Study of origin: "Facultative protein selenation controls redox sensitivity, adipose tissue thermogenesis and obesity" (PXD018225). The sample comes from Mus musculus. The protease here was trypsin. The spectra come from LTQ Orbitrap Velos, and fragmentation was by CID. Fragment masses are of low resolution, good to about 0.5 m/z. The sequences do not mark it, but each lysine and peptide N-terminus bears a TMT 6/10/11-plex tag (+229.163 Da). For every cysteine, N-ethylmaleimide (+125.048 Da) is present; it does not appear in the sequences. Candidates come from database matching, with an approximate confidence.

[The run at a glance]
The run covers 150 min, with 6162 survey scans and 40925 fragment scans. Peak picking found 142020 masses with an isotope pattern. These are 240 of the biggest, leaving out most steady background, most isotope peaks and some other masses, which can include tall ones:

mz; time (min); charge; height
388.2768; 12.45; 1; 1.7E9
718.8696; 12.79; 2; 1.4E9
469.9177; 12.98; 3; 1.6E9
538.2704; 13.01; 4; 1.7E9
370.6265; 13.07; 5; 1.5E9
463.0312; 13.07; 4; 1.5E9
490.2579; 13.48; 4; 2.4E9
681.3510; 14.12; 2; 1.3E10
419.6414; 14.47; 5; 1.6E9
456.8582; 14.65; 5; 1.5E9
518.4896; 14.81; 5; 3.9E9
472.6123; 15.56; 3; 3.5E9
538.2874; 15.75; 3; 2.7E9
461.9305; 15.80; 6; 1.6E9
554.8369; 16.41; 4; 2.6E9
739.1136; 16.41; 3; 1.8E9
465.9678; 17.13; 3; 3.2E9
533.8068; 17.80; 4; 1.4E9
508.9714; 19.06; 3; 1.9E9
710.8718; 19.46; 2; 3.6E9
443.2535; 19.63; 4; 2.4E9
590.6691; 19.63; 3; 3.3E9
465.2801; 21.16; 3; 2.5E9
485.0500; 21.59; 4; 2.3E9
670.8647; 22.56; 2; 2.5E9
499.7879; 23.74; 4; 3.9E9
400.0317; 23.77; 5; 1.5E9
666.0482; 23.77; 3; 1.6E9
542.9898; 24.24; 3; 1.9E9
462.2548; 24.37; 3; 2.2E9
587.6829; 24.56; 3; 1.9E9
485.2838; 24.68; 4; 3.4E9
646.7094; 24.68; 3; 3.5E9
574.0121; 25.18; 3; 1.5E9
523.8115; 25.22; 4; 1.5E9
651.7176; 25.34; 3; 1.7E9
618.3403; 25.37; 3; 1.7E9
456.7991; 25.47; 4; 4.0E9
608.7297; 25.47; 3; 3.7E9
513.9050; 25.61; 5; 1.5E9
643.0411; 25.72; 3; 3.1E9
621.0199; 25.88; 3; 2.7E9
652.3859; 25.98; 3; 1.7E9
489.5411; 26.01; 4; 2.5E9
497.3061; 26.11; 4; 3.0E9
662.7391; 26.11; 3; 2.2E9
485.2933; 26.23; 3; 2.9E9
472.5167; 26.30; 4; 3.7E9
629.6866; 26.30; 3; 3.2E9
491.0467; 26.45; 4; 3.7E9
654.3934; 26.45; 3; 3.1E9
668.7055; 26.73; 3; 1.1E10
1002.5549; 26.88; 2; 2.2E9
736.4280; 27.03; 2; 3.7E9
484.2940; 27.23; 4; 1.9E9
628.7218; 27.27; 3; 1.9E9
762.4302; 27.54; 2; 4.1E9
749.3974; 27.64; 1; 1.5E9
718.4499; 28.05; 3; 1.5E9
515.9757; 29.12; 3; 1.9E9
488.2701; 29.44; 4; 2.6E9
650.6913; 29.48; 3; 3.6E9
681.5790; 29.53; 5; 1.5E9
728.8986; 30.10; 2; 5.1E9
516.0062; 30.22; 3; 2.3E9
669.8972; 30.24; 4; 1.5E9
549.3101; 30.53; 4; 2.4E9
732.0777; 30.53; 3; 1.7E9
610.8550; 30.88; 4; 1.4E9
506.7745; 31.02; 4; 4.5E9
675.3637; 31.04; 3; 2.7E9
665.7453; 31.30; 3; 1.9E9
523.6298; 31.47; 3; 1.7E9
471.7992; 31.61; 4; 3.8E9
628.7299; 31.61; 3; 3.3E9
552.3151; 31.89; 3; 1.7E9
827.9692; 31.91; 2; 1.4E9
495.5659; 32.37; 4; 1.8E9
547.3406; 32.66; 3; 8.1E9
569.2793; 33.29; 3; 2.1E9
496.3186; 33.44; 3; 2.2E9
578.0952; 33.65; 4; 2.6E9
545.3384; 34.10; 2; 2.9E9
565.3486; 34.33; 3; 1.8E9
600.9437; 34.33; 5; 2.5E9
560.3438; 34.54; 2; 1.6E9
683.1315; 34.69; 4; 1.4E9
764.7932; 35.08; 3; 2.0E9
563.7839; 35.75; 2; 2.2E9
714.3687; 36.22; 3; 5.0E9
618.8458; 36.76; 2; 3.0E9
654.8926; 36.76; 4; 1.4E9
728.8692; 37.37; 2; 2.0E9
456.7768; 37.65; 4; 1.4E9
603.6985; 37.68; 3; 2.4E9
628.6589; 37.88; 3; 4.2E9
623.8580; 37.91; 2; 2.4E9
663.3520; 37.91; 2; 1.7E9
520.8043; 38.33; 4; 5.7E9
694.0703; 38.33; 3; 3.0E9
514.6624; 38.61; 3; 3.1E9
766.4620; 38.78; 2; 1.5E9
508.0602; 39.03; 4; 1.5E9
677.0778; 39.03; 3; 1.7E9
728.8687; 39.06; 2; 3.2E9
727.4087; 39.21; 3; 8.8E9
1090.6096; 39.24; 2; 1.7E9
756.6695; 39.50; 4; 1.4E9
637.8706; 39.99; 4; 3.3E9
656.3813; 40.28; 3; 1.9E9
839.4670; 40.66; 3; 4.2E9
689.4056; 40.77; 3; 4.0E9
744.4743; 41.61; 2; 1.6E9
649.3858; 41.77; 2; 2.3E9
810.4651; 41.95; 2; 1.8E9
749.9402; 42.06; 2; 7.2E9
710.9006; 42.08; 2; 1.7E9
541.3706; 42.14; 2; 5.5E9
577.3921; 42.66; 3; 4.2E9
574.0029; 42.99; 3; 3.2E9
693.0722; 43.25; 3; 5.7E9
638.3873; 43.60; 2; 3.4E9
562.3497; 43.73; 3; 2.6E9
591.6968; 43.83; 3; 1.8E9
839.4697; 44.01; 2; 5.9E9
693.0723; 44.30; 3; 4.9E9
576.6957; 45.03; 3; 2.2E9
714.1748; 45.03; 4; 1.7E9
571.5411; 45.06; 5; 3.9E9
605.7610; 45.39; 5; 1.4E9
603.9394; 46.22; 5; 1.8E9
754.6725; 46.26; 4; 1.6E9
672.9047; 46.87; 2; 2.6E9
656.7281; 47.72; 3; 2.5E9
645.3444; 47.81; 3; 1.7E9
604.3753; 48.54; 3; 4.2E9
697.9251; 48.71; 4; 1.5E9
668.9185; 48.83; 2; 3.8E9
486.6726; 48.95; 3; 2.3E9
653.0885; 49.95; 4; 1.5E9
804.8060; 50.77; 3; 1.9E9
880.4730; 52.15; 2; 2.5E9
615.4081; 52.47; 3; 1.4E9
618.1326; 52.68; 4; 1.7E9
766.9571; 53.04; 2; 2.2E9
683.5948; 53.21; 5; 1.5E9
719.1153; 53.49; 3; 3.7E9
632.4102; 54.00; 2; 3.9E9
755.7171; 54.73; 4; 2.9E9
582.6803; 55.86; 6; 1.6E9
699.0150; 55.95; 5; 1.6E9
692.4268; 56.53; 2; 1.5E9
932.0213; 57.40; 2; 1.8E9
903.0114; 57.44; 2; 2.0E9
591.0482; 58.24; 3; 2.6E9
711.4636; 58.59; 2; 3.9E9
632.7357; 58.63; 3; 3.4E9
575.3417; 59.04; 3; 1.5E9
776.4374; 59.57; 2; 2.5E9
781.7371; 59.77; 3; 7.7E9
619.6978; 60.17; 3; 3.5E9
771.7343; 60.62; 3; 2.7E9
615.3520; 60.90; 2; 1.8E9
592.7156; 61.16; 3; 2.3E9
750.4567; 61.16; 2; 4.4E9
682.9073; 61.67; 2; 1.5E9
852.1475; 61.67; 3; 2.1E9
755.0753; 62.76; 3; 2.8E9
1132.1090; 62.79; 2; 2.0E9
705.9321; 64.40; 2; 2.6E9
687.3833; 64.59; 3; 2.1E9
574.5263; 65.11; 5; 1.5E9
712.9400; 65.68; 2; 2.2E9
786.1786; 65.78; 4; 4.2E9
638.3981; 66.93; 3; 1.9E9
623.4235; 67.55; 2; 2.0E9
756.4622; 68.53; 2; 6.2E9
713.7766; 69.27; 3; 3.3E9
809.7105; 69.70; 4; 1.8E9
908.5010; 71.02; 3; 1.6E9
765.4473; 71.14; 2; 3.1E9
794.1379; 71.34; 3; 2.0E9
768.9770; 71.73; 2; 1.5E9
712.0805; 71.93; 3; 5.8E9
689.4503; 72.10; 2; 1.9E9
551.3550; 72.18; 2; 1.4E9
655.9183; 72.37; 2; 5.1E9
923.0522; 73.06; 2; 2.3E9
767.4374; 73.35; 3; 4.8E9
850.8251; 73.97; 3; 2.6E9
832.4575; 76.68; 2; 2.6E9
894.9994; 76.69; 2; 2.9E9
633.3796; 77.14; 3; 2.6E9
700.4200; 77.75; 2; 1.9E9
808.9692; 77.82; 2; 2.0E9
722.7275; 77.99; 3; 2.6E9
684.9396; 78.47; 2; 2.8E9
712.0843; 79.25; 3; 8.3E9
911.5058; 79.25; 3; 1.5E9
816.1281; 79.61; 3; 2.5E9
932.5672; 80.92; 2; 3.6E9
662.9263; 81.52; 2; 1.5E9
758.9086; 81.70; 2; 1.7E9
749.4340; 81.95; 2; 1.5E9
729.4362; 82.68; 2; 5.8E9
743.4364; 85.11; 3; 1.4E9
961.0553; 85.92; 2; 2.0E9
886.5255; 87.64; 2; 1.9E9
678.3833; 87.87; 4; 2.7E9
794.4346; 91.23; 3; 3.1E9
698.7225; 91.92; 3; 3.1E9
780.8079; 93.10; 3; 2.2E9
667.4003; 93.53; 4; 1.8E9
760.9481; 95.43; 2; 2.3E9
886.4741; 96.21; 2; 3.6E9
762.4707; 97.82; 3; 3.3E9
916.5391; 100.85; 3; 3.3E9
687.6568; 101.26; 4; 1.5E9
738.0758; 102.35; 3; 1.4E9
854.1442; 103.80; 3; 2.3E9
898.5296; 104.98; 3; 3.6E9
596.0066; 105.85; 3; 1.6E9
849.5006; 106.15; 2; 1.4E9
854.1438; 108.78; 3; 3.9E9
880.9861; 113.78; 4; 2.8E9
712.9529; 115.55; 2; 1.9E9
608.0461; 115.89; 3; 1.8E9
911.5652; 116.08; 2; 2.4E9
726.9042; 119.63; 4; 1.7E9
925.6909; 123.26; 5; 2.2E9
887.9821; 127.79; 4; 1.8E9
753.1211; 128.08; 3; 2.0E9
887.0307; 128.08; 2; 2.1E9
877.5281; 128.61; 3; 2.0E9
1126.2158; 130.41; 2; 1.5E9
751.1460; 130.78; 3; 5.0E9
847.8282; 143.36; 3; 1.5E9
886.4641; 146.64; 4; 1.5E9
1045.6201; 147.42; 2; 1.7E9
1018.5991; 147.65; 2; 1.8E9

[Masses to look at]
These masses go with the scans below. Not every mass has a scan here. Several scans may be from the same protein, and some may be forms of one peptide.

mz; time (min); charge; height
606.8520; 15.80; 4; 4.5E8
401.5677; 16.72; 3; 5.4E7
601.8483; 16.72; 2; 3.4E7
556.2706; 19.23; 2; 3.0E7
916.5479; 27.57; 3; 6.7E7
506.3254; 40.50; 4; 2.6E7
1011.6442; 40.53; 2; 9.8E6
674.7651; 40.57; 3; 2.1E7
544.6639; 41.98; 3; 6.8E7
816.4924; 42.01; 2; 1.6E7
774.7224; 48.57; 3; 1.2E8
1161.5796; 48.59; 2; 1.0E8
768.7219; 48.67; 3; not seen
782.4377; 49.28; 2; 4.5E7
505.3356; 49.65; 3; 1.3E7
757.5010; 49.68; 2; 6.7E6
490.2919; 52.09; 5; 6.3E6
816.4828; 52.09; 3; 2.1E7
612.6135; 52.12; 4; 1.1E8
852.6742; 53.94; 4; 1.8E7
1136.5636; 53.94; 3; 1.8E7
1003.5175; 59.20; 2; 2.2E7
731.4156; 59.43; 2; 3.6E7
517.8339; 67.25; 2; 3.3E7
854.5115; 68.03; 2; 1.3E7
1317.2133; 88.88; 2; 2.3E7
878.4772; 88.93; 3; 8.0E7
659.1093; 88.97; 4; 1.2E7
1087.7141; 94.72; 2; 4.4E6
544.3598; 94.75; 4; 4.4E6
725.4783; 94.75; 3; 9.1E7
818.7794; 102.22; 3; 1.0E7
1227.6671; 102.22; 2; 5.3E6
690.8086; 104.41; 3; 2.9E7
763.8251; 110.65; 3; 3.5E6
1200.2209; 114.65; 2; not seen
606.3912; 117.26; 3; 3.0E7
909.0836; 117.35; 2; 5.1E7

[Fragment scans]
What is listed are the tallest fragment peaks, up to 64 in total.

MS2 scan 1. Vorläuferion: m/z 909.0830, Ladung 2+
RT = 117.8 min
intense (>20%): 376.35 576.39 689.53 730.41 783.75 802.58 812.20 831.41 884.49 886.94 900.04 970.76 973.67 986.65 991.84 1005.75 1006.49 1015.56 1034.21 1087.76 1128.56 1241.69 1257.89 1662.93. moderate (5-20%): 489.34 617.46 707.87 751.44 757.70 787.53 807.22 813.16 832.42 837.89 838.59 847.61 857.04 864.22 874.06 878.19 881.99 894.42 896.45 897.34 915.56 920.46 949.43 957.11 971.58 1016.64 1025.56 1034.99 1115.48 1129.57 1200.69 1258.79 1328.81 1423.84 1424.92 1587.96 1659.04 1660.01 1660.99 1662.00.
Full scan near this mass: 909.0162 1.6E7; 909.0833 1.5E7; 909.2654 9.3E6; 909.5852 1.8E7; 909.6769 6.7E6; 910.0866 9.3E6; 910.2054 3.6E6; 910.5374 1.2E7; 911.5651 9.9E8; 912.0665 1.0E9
Sequences that fit:
#1 TTQGLTALLLSLK [0.99]
Peak labels:
376.35: y1 +K
489.34: y2 +L
576.39: y3 +S
689.53: y4 +L
802.58: y5 +L
915.56: y6 +L
986.65: y7 +A
1087.76: y8 +T
1200.69: y9 +L
1257.89: y10 +G
617.46: b4
730.41: b5 +L
831.41: b6 +T
1015.56: b8 +AL
1128.56: b9 +L
1241.69: b10 +L
1328.81: b11 +S
884.49: b7-H2O
1423.84: b12-H2O
900.04: p-H2O^2
832.42: b6 M+1
1016.64: b8 M+1
1129.57: b9 M+1
1258.79: y10 M+1
1424.92: b12-H2O M+1

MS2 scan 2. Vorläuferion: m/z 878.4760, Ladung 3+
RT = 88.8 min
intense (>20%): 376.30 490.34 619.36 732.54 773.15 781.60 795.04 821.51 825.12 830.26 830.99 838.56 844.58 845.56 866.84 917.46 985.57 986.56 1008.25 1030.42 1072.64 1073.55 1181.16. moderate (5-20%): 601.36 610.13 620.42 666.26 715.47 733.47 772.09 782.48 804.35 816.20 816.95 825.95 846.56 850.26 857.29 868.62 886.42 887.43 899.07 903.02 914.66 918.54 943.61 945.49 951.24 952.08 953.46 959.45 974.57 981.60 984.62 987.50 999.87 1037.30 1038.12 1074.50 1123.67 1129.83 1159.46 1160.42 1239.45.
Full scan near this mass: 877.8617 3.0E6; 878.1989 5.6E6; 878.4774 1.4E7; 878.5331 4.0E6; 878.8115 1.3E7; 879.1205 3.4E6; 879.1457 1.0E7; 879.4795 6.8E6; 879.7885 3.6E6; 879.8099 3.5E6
Sequences that fit:
#1 AMLNNLVSPSSGQMELLENK [0.99]
Peak labels:
376.30: y1 +K
490.34: y2 +N
619.36: y3 +E
732.54: y4 +L
845.56: y5 +L
974.57: y6 +E
781.60: y12^2
825.12: y13^2 +S
985.57: b7
1008.25: b17^2
1129.83: b19^2 +EN
601.36: y3-H2O
715.47: y4-NH3
1072.64: b8 or b18^2
620.42: y3 M+1
733.47: y4 M+1
846.56: y5 M+1
986.56: b7 M+1

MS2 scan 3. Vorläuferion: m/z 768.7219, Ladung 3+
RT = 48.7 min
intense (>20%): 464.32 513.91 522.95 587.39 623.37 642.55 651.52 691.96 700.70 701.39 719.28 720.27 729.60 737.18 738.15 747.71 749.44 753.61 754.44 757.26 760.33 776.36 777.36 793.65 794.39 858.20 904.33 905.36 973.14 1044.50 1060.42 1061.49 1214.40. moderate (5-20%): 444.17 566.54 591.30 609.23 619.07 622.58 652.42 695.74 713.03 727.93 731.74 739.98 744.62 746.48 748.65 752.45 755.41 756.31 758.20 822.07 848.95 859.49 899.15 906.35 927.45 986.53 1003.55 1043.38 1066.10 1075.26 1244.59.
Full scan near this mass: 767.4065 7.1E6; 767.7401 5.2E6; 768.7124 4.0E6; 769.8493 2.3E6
Sequences that fit: no reliable match

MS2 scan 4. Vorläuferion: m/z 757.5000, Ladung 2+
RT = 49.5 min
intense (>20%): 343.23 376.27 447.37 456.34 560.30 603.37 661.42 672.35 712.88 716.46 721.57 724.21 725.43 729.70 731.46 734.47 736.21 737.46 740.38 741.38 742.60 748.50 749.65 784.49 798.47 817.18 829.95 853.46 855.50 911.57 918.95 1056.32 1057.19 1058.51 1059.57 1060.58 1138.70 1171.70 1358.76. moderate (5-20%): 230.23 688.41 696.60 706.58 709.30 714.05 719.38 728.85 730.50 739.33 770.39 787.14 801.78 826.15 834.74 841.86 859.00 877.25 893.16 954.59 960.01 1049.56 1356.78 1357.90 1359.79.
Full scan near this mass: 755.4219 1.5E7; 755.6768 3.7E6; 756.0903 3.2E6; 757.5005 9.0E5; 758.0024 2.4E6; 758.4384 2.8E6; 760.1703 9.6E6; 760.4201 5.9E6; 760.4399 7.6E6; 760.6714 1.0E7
Sequences that fit:
#1 IIFIHTLAK [0.99]
Peak labels:
376.27: y1 +K
447.37: y2 +A
560.30: y3 +L
661.42: y4 +T
798.47: y5 +H
911.57: y6 +I
1058.51: y7 +F
1171.70: y8 +I
343.23: b1 +I
456.34: b2 +I
603.37: b3 +F
716.46: b4 +I
853.46: b5 +H
954.59: b6 +T
1138.70: b8 +LA
1049.56: b7-H2O
748.50: p-H2O^2
1059.57: y7 M+1

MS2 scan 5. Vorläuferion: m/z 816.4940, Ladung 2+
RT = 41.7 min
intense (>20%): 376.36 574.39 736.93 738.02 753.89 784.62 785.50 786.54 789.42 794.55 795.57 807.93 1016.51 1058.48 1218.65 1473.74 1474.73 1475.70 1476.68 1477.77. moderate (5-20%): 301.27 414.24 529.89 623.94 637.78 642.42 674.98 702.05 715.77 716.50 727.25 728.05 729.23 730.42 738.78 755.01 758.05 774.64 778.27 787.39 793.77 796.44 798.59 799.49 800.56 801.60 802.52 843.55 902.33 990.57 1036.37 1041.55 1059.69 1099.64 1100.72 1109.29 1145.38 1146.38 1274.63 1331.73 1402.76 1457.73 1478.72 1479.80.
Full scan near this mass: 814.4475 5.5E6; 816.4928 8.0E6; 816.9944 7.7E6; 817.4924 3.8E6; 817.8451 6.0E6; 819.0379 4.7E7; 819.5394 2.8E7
Sequences that fit:
#1 AICFLRPTK [0.99]
Peak labels:
376.36: y1 +K
574.39: y3 +PT
730.42: y4 +R
843.55: y5 +L
990.57: y6 +F
1218.65: y7 +C
1331.73: y8 +I
301.27: b1 +A
414.24: b2 +I
642.42: b3 +C
789.42: b4 +F
902.33: b5 +L
1058.48: b6 +R
529.89: b6^2
1041.55: b6-NH3
807.93: p-H2O^2

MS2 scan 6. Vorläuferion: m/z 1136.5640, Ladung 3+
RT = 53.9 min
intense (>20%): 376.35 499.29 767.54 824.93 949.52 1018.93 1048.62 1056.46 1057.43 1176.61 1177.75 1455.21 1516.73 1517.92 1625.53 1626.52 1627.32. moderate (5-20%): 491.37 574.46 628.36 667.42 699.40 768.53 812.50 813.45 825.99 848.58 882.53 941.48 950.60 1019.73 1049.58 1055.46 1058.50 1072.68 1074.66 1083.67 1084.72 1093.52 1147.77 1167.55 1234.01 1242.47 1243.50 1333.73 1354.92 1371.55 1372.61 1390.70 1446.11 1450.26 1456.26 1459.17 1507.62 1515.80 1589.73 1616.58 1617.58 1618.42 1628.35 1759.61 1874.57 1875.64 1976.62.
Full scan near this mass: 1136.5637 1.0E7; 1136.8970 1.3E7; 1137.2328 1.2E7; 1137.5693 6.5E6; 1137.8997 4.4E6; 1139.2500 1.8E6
Sequences that fit:
#1 GPDEAIEDGEEGSEDDAEWVVTKDK [0.99]
Peak labels:
376.35: y1 +K
491.37: y2 +D
848.58: y3 +K
949.52: y4 +T
1048.62: y5 +V
1147.77: y6 +V
574.46: y6^2
1333.73: y7 +W
667.42: y7^2
767.54: y9^2 +AE
824.93: y10^2 +D
882.53: y11^2 +D
1018.93: y14^2 +GSE
1083.67: y15^2 +E
1176.61: y17^2 +GE
1234.01: y18^2 +D
1354.92: y20^2 +IE
1390.70: y21^2 +A
1455.21: y22^2 +E
499.29: b3 +GPD
628.36: b4 +E
699.40: b5 +A
812.50: b6 +I
941.48: b7 +E
1056.46: b8 +D
1242.47: b10 +GE
1371.55: b11 +E
1759.61: b15
1874.57: b16 +D
1459.17: b23^2
1516.73: b24^2 +D
1074.66: y15-H2O^2
1167.55: y17-H2O^2
1446.11: y22-H2O^2
1450.26: b23-H2O^2
1507.62: b24-H2O^2
813.45: b6 M+1
950.60: y4 M+1
1049.58: y5 M+1
1057.43: b8 M+1
1243.50: b10 M+1
1372.61: b11 M+1
1875.64: b16 M+1

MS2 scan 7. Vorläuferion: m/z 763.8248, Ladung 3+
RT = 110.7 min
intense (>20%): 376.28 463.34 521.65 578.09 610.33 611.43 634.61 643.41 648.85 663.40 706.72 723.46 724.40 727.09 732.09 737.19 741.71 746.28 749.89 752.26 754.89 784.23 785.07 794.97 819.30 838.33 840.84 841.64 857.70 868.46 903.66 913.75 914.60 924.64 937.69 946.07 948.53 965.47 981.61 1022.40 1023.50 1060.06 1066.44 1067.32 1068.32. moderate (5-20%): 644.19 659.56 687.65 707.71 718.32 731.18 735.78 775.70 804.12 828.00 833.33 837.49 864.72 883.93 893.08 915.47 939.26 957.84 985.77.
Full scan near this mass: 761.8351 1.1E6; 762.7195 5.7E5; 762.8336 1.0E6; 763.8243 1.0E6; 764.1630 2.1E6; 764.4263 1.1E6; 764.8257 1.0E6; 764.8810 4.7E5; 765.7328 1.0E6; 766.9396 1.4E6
Sequences that fit:
#1 VLLKEILGQNLFSK [0.99]
Peak labels:
376.28: y1 +K
463.34: y2 +S
610.33: y3 +F
723.46: y4 +L
837.49: y5 +N
965.47: y6 +Q
1022.40: y7 +G
868.46: y11^2
924.64: y12^2 +L
981.61: y13^2 +L
521.65: b5^2
578.09: b6^2 +I
634.61: b7^2 +L
727.09: b9^2 +GQ
784.23: b10^2 +N
840.84: b11^2 +L
957.84: b13^2 +FS
948.53: y6-NH3 or b13-H2O^2
611.43: y3 M+1
1023.50: y7 M+1

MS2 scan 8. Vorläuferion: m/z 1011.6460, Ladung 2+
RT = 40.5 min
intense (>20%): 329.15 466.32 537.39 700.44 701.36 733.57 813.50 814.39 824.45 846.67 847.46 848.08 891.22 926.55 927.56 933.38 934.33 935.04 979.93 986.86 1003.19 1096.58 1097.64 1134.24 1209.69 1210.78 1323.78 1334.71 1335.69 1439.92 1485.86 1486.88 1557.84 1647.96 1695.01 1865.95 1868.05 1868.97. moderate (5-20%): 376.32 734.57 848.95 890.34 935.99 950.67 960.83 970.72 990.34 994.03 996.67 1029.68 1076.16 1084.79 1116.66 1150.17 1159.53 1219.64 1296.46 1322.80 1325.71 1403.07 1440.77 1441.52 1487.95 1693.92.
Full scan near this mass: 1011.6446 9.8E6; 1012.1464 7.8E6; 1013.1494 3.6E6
Sequences that fit:
#1 VHAYIISYLKK [0.99]
Peak labels:
376.32: y1 +K
733.57: y2 +K
846.67: y3 +L
1096.58: y5 +SY
1209.69: y6 +I
1322.80: y7 +I
1485.86: y8 +Y
1693.92: y10 +HA
329.15: b1 +V
466.32: b2 +H
537.39: b3 +A
700.44: b4 +Y
813.50: b5 +I
926.55: b6 +I
701.36: b4 M+1
814.39: b5 M+1

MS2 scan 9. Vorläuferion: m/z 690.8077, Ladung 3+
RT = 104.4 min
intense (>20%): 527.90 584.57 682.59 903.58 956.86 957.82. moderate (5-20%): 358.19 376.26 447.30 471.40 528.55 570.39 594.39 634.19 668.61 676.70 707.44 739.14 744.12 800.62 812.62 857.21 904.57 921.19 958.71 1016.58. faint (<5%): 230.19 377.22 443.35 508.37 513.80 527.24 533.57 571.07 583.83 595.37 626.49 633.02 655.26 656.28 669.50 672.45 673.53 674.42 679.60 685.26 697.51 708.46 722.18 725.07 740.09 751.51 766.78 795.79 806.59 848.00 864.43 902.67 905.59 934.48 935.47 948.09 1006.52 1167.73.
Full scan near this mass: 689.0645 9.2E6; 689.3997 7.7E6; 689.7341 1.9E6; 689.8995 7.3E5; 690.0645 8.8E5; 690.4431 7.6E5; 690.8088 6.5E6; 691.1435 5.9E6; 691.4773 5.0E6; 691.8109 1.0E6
Sequences that fit:
#1 QLILKLPVIFAK [0.99]
Peak labels:
376.26: y1 +K
447.30: y2 +A
594.39: y3 +F
707.44: y4 +I
806.59: y5 +V
903.58: y6 +P
1016.58: y7 +L
744.12: y9^2 +LK
800.62: y10^2 +I
857.21: y11^2 +L
358.19: b1 +Q
471.40: b2 +L
697.51: b4 +IL
527.90: b5^2 +K
1167.73: b6 +L
584.57: b6^2
633.02: b7^2 +P
682.59: b8^2 +V
739.14: b9^2 +I
812.62: b10^2 +F
443.35: a2
377.22: y1 M+1
595.37: y3 M+1
708.46: y4 M+1
904.57: y6 M+1

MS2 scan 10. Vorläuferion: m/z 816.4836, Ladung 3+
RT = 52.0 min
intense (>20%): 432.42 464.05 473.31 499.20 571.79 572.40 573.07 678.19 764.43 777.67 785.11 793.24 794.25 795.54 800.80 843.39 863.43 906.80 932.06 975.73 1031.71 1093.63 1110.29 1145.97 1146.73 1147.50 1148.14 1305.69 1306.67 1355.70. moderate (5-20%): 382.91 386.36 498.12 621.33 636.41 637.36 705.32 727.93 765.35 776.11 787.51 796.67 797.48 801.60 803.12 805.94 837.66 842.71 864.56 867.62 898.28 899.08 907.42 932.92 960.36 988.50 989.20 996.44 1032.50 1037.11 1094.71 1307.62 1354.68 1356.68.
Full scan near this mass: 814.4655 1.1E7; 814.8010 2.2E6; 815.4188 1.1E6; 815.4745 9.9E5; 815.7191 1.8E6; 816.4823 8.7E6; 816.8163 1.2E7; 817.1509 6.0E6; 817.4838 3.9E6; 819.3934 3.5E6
Sequences that fit:
#1 GVLHQVMVPDSEALRIPK [0.99]
Peak labels:
473.31: y2 +PK
571.79: y8^2
1354.68: y10 +PD
678.19: y10^2
793.24: y12^2 +MV
842.71: y13^2 +V
906.80: y14^2 +Q
1031.71: y16^2 +LH
386.36: b2 +GV
499.20: b3 +L
636.41: b4 +H
764.43: b5 +Q
382.91: b5^2
863.43: b6 +V
432.42: b6^2
1093.63: b8 +MV
1305.69: b10 +PD
988.50: b16^2
864.56: b6 M+1

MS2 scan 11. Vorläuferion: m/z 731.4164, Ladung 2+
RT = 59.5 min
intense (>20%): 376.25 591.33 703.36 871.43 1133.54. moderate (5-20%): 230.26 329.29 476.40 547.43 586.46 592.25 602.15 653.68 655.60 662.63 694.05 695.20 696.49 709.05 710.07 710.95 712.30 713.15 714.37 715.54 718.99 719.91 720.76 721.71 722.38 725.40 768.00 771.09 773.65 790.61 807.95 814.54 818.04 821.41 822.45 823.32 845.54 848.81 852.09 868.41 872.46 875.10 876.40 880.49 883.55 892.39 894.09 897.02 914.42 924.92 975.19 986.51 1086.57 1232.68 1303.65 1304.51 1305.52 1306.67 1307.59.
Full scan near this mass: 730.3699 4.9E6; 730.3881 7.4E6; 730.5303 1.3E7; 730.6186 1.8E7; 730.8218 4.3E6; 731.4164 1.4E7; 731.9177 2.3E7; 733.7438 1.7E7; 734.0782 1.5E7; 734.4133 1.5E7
Sequences that fit:
#1 VFDGCPLK [0.99]
Peak labels:
376.25: y1 +K
586.46: y3 +PL
814.54: y4 +C
871.43: y5 +G
986.51: y6 +D
1133.54: y7 +F
329.29: b1 +V
476.40: b2 +F
591.33: b3 +D
876.40: b5 +GC
1086.57: b7 +PL
722.38: p-H2O^2
592.25: b3 M+1
872.46: y5 M+1

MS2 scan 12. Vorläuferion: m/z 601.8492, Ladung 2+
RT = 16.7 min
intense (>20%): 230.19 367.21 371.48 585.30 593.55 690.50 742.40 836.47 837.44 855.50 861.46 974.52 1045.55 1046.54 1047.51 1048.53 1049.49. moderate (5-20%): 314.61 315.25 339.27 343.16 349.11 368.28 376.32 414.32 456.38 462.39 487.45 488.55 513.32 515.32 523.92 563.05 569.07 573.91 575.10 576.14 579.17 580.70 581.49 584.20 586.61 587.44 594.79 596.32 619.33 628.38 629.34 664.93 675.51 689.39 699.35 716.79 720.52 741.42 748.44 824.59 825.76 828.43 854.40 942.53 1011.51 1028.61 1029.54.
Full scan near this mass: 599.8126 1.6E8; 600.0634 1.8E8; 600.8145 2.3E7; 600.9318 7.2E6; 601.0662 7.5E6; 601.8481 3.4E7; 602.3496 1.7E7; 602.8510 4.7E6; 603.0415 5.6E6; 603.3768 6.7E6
Sequences that fit:
#1 HFNLLSSR [0.99]
Peak labels:
349.11: y3 +SSR
462.39: y4 +L
689.39: y6 +NL
836.47: y7 +F
367.21: b1 +H
628.38: b3 +FN
741.42: b4 +L
854.40: b5 +L
1028.61: b7 +SS
837.44: b5-NH3
1011.51: b7-NH3
339.27: a1

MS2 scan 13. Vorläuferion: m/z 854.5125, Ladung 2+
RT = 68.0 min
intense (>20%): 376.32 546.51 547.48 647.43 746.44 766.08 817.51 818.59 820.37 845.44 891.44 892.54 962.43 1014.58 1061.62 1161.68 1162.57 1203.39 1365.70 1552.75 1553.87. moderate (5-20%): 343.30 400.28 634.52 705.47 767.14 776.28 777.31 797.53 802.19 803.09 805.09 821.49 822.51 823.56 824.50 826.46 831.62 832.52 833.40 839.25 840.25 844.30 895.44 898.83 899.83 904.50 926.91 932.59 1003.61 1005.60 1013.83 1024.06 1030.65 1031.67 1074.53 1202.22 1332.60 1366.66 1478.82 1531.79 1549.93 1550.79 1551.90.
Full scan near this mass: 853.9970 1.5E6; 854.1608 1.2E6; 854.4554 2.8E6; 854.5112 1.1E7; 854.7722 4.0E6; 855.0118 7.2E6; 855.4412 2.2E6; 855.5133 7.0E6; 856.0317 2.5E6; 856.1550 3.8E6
Sequences that fit:
#1 IGFSAADAVTGLK [0.99]
Peak labels:
376.32: y1 +K
647.43: y4 +TGL
746.44: y5 +V
817.51: y6 +A
932.59: y7 +D
1003.61: y8 +A
1074.53: y9 +A
1161.68: y10 +S
1365.70: y12 +GF
343.30: b1 +I
400.28: b2 +G
705.47: b5 +FSA
891.44: b7 +AD
962.43: b8 +A
1061.62: b9 +V
1162.57: b10 +T
1332.60: b12 +GL
845.44: p-H2O^2
818.59: y6 M+1
892.54: b7 M+1
1366.66: y12 M+1

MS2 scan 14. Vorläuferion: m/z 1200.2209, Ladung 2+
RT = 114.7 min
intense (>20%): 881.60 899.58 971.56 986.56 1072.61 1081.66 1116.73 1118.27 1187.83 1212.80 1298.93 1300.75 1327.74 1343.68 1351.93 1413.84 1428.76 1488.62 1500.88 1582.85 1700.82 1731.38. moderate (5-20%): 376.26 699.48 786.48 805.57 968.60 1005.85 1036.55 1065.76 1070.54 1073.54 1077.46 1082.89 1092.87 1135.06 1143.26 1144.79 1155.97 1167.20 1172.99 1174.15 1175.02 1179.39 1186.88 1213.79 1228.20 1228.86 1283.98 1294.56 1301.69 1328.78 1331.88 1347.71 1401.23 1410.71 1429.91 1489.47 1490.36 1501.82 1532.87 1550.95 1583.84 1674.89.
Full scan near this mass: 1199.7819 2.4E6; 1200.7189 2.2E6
Sequences that fit:
#1 QVLESISIIDTPGILSGAK [0.99]
Peak labels:
376.26: y1 +K
971.56: y8
1072.61: y9 +T
1187.83: y10 +D
1300.75: y11 +I
1413.84: y12 +I
1500.88: y13 +S
699.48: b4
786.48: b5 +S
899.58: b6 +I
986.56: b7 +S
1212.80: b9 +II
1327.74: b10 +D
1428.76: b11 +T
1582.85: b13 +PG
881.60: b6-H2O
968.60: b7-H2O
1081.66: b8-H2O
1410.71: b11-H2O
1073.54: y9 M+1
1213.79: b9 M+1
1301.69: y11 M+1
1328.78: b10 M+1
1429.91: b11 M+1
1501.82: y13 M+1
1583.84: b13 M+1

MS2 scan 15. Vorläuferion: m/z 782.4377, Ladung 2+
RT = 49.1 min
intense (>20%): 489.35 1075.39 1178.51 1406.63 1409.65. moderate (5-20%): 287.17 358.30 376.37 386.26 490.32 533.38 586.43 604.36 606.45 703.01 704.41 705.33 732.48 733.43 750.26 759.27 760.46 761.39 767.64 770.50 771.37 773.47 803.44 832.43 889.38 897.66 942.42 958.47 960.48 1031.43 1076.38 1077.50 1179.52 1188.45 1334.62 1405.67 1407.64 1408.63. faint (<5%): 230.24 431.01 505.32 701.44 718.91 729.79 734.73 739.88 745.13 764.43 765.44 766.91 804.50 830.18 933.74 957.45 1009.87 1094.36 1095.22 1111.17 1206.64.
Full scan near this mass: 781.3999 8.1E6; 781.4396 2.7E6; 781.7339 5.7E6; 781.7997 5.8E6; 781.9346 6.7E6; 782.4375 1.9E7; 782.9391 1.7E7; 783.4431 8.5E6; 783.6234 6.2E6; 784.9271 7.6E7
Sequences that fit:
#1 GVFCAGADLK [0.99]
Peak labels:
376.37: y1 +K
489.35: y2 +L
604.36: y3 +D
732.48: y5 +GA
803.44: y6 +A
1031.43: y7 +C
1178.51: y8 +F
287.17: b1 +G
386.26: b2 +V
533.38: b3 +F
761.39: b4 +C
832.43: b5 +A
889.38: b6 +G
960.48: b7 +A
1075.39: b8 +D
1188.45: b9 +L
586.43: y3-H2O
942.42: b7-H2O
505.32: a3
358.30: a2 or y1-H2O
773.47: p-H2O^2
490.32: y2 M+1
1076.38: b8 M+1
1179.52: y8 M+1

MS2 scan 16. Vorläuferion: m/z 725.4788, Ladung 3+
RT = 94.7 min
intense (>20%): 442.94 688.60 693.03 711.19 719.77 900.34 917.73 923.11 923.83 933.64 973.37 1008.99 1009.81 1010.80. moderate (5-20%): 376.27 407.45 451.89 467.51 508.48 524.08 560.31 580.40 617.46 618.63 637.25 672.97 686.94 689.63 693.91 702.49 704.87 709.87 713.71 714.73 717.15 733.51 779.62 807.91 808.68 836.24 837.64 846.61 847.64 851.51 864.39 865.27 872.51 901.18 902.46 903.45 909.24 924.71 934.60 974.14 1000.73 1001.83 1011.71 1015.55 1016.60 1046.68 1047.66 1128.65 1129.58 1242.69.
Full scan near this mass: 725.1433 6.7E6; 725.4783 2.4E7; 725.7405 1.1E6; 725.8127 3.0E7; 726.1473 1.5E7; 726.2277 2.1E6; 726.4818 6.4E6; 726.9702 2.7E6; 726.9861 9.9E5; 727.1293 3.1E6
Relative to scan 1, the neutral mass is about 357.26 Da heavier. Shared peaks include scan 1's b4, b8, b9 and y1. Shifted by that mass: that scan's y2 to 846.61 (y3 here), y3 to 933.64 (y4 here), y4 to 1046.68 (y5 here).
Sequences that fit:
#1 TTQGLTALLLSLKK [0.99]
Peak labels:
376.27: y1 +K
733.51: y2 +K
846.61: y3 +L
933.64: y4 +S
467.51: y4^2
1046.68: y5 +L
524.08: y5^2
580.40: y6^2 +L
637.25: y7^2 +L
779.62: y10^2 +LTA
807.91: y11^2 +G
872.51: y12^2 +Q
560.31: b3 +TTQ
617.46: b4 +G
902.46: b7 +LTA
451.89: b7^2
1015.55: b8 +L
508.48: b8^2
1128.65: b9 +L
900.34: b13^2
702.49: a5
719.77: p-H2O^3
847.64: y3 M+1
903.45: b7 M+1
934.60: y4 M+1
1016.60: b8 M+1
1047.66: y5 M+1
1129.58: b9 M+1

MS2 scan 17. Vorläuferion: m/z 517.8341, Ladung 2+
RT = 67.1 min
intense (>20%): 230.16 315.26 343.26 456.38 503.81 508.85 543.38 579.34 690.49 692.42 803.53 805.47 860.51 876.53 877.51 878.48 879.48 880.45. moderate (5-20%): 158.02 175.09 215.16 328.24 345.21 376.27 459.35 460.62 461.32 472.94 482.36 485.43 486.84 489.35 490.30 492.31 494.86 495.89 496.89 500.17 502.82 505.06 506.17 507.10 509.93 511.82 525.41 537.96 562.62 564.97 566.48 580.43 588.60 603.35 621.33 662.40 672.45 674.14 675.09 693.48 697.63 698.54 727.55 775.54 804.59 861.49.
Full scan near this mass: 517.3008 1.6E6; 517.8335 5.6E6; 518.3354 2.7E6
Sequences that fit:
#1 LLSFLGR [0.99]
Peak labels:
175.09: y1 +R
345.21: y3 +LG
492.31: y4 +F
579.34: y5 +S
692.42: y6 +L
343.26: b1 +L
456.38: b2 +L
543.38: b3 +S
690.49: b4 +F
803.53: b5 +L
860.51: b6 +G
158.02: y1-NH3
215.16: y2-NH3
328.24: y3-NH3
525.41: b3-H2O
672.45: b4-H2O
315.26: a1
775.54: a5
508.85: p-H2O^2
580.43: y5 M+1
693.48: y6 M+1
804.59: b5 M+1
861.49: b6 M+1

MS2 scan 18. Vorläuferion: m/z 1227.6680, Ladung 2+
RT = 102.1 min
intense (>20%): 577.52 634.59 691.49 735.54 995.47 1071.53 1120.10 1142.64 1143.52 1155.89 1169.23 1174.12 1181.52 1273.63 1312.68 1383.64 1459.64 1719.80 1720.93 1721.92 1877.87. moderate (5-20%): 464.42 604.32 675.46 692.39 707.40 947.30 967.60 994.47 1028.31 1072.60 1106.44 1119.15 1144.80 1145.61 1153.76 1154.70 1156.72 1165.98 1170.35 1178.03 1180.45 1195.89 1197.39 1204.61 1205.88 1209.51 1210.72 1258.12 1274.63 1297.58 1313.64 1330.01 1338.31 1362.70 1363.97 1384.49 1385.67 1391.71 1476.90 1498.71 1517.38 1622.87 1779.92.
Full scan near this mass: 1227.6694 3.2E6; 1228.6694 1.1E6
Sequences that fit:
#1 SFIGTPYWMAPEVAAVEK [0.99]
Peak labels:
604.32: y3 +VEK
675.46: y4 +A
1071.53: y8
1142.64: y9 +A
1273.63: y10 +M
1459.64: y11 +W
1622.87: y12 +Y
1719.80: y13 +P
1877.87: y15 +GT
735.54: b5
995.47: b7 +PY
1181.52: b8 +W
1312.68: b9 +M
1383.64: b10 +A
1779.92: b14
707.40: a5
1072.60: y8 M+1
1143.52: y9 M+1
1274.63: y10 M+1
1313.64: b9 M+1
1384.49: b10 M+1
1720.93: y13 M+1

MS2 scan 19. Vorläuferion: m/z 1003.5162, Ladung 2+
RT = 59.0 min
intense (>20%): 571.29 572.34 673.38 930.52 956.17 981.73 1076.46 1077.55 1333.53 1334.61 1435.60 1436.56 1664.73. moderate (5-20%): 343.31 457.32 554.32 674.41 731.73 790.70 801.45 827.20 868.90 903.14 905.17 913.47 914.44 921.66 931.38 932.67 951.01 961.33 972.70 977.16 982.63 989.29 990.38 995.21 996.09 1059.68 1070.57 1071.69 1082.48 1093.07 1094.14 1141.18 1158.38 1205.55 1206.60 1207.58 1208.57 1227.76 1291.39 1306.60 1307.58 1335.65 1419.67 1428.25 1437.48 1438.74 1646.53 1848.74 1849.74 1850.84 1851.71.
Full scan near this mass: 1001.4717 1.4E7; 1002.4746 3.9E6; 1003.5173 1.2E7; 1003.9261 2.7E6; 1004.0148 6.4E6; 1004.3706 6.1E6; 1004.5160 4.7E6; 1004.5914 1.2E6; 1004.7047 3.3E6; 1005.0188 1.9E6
Sequences that fit:
#1 INTDGAEYNVEPLWR [0.99]
Peak labels:
571.29: y4
1076.46: y8
1205.55: y9 +E
1333.53: y11 +GA
343.31: b1 +I
673.38: b4 +NTD
801.45: b6 +GA
930.52: b7 +E
1306.60: b10 +YNV
1435.60: b11 +E
554.32: y4-NH3
674.41: b4 M+1
931.38: b7 M+1

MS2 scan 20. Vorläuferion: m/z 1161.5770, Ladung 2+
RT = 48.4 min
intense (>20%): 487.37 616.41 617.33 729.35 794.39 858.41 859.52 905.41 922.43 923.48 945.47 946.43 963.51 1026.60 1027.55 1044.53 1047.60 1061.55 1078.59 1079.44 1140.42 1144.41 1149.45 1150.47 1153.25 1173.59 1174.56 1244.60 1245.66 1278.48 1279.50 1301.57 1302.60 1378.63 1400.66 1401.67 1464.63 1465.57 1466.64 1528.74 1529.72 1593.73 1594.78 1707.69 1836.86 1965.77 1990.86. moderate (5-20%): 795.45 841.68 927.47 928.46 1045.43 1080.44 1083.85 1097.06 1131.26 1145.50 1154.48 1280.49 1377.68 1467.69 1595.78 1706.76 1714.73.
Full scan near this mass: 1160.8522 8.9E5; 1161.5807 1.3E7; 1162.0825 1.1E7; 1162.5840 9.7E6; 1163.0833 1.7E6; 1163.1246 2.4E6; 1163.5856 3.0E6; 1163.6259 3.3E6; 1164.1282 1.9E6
Sequences that fit:
#1 QEELESVEAGVQGGAFEGTR [0.99]
Peak labels:
794.39: y8
922.43: y9 +Q
1078.59: y11 +GV
1149.45: y12 +A
1278.48: y13 +E
1377.68: y14 +V
1464.63: y15 +S
1593.73: y16 +E
1706.76: y17 +L
487.37: b2 +QE
616.41: b3 +E
729.35: b4 +L
858.41: b5 +E
945.47: b6 +S
1044.53: b7 +V
1173.59: b8 +E
1244.60: b9 +A
1301.57: b10 +G
1400.66: b11 +V
1528.74: b12 +Q
905.41: y9-NH3
927.47: b6-H2O
928.46: b6-NH3
1026.60: b7-H2O
1027.55: b7-NH3
617.33: b3 M+1
795.45: y8 M+1
859.52: b5 M+1
923.48: y9 M+1
946.43: b6 M+1
1045.43: b7 M+1
1174.56: b8 M+1
1245.66: b9 M+1

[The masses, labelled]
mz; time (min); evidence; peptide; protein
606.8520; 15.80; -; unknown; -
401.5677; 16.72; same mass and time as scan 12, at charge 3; HFNLLSSR; Htatip2
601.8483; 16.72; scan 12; HFNLLSSR; Htatip2
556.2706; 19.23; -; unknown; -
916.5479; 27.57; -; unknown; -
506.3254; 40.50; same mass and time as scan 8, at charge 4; VHAYIISYLKK; Ehd2 (or a close relative)
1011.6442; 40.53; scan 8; VHAYIISYLKK; Ehd2 (or a close relative)
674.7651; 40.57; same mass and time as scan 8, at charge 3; VHAYIISYLKK; Ehd2 (or a close relative)
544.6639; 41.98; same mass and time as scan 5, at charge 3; AICFLRPTK; Vps45
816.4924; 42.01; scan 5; AICFLRPTK; Vps45
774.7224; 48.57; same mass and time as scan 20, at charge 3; QEELESVEAGVQGGAFEGTR; Ehd2
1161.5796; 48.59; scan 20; QEELESVEAGVQGGAFEGTR; Ehd2
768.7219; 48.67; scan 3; unknown; -
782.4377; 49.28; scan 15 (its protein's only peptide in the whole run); GVFCAGADLK; Echdc2 (rests on one peptide)
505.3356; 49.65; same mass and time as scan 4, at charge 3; IIFIHTLAK; Ermp1
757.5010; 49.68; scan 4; IIFIHTLAK; Ermp1
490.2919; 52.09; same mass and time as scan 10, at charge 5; GVLHQVMVPDSEALRIPK; Dnajc11
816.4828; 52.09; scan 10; GVLHQVMVPDSEALRIPK; Dnajc11
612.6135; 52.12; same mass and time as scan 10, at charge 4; GVLHQVMVPDSEALRIPK; Dnajc11
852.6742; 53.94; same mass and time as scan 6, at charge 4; GPDEAIEDGEEGSEDDAEWVVTKDK; Ehd2
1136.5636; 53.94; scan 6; GPDEAIEDGEEGSEDDAEWVVTKDK; Ehd2
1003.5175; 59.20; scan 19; INTDGAEYNVEPLWR; Adam17
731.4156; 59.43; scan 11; VFDGCPLK; Map4k5
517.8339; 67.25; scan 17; LLSFLGR; Mrs2
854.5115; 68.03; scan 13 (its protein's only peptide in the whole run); IGFSAADAVTGLK; Slc33a1 (rests on one peptide)
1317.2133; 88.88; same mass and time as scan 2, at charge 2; AMLNNLVSPSSGQMELLENK; Htatip2
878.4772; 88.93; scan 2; AMLNNLVSPSSGQMELLENK; Htatip2
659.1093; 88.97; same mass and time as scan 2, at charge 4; AMLNNLVSPSSGQMELLENK; Htatip2
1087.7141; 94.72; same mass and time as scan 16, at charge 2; TTQGLTALLLSLKK; Vps45
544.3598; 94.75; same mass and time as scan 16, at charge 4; TTQGLTALLLSLKK; Vps45
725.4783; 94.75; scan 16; TTQGLTALLLSLKK; Vps45
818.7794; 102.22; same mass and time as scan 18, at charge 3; SFIGTPYWMAPEVAAVEK; Map4k5
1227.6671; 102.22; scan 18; SFIGTPYWMAPEVAAVEK; Map4k5
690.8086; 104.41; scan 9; QLILKLPVIFAK; Ehd2
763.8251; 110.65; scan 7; VLLKEILGQNLFSK; Htatip2
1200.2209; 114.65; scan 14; QVLESISIIDTPGILSGAK; Ehd2
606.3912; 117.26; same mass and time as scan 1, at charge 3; TTQGLTALLLSLK; Vps45
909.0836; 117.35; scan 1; TTQGLTALLLSLK; Vps45

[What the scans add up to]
- Scans 1, 5 and 16: 3 peptides of Vacuolar protein sorting-associated protein 45 (Vps45, P97390). These scans cover residues 68-76 and 158-171 of its 570 residues.
- Scans 2, 7 and 12: 3 peptides of Protein HTATIP2 (Htatip2, Q9Z2G9). These scans cover residues 33-46, 126-133 and 209-228 of its 242 residues.
- Scans 6, 8, 9, 14 and 20: 5 peptides of EH domain-containing protein 2 (Ehd2, Q8BH64). These scans cover residues 144-162, 306-316, 330-341, 399-418 and 426-450 of its 543 residues. 1 of the peptides could also come from a close relative.
- Scans 11 and 18: 2 peptides of Mitogen-activated protein kinase kinase kinase kinase 5 (Map4k5, Q8BPM2). These scans cover residues 174-191 and 502-509 of its 847 residues.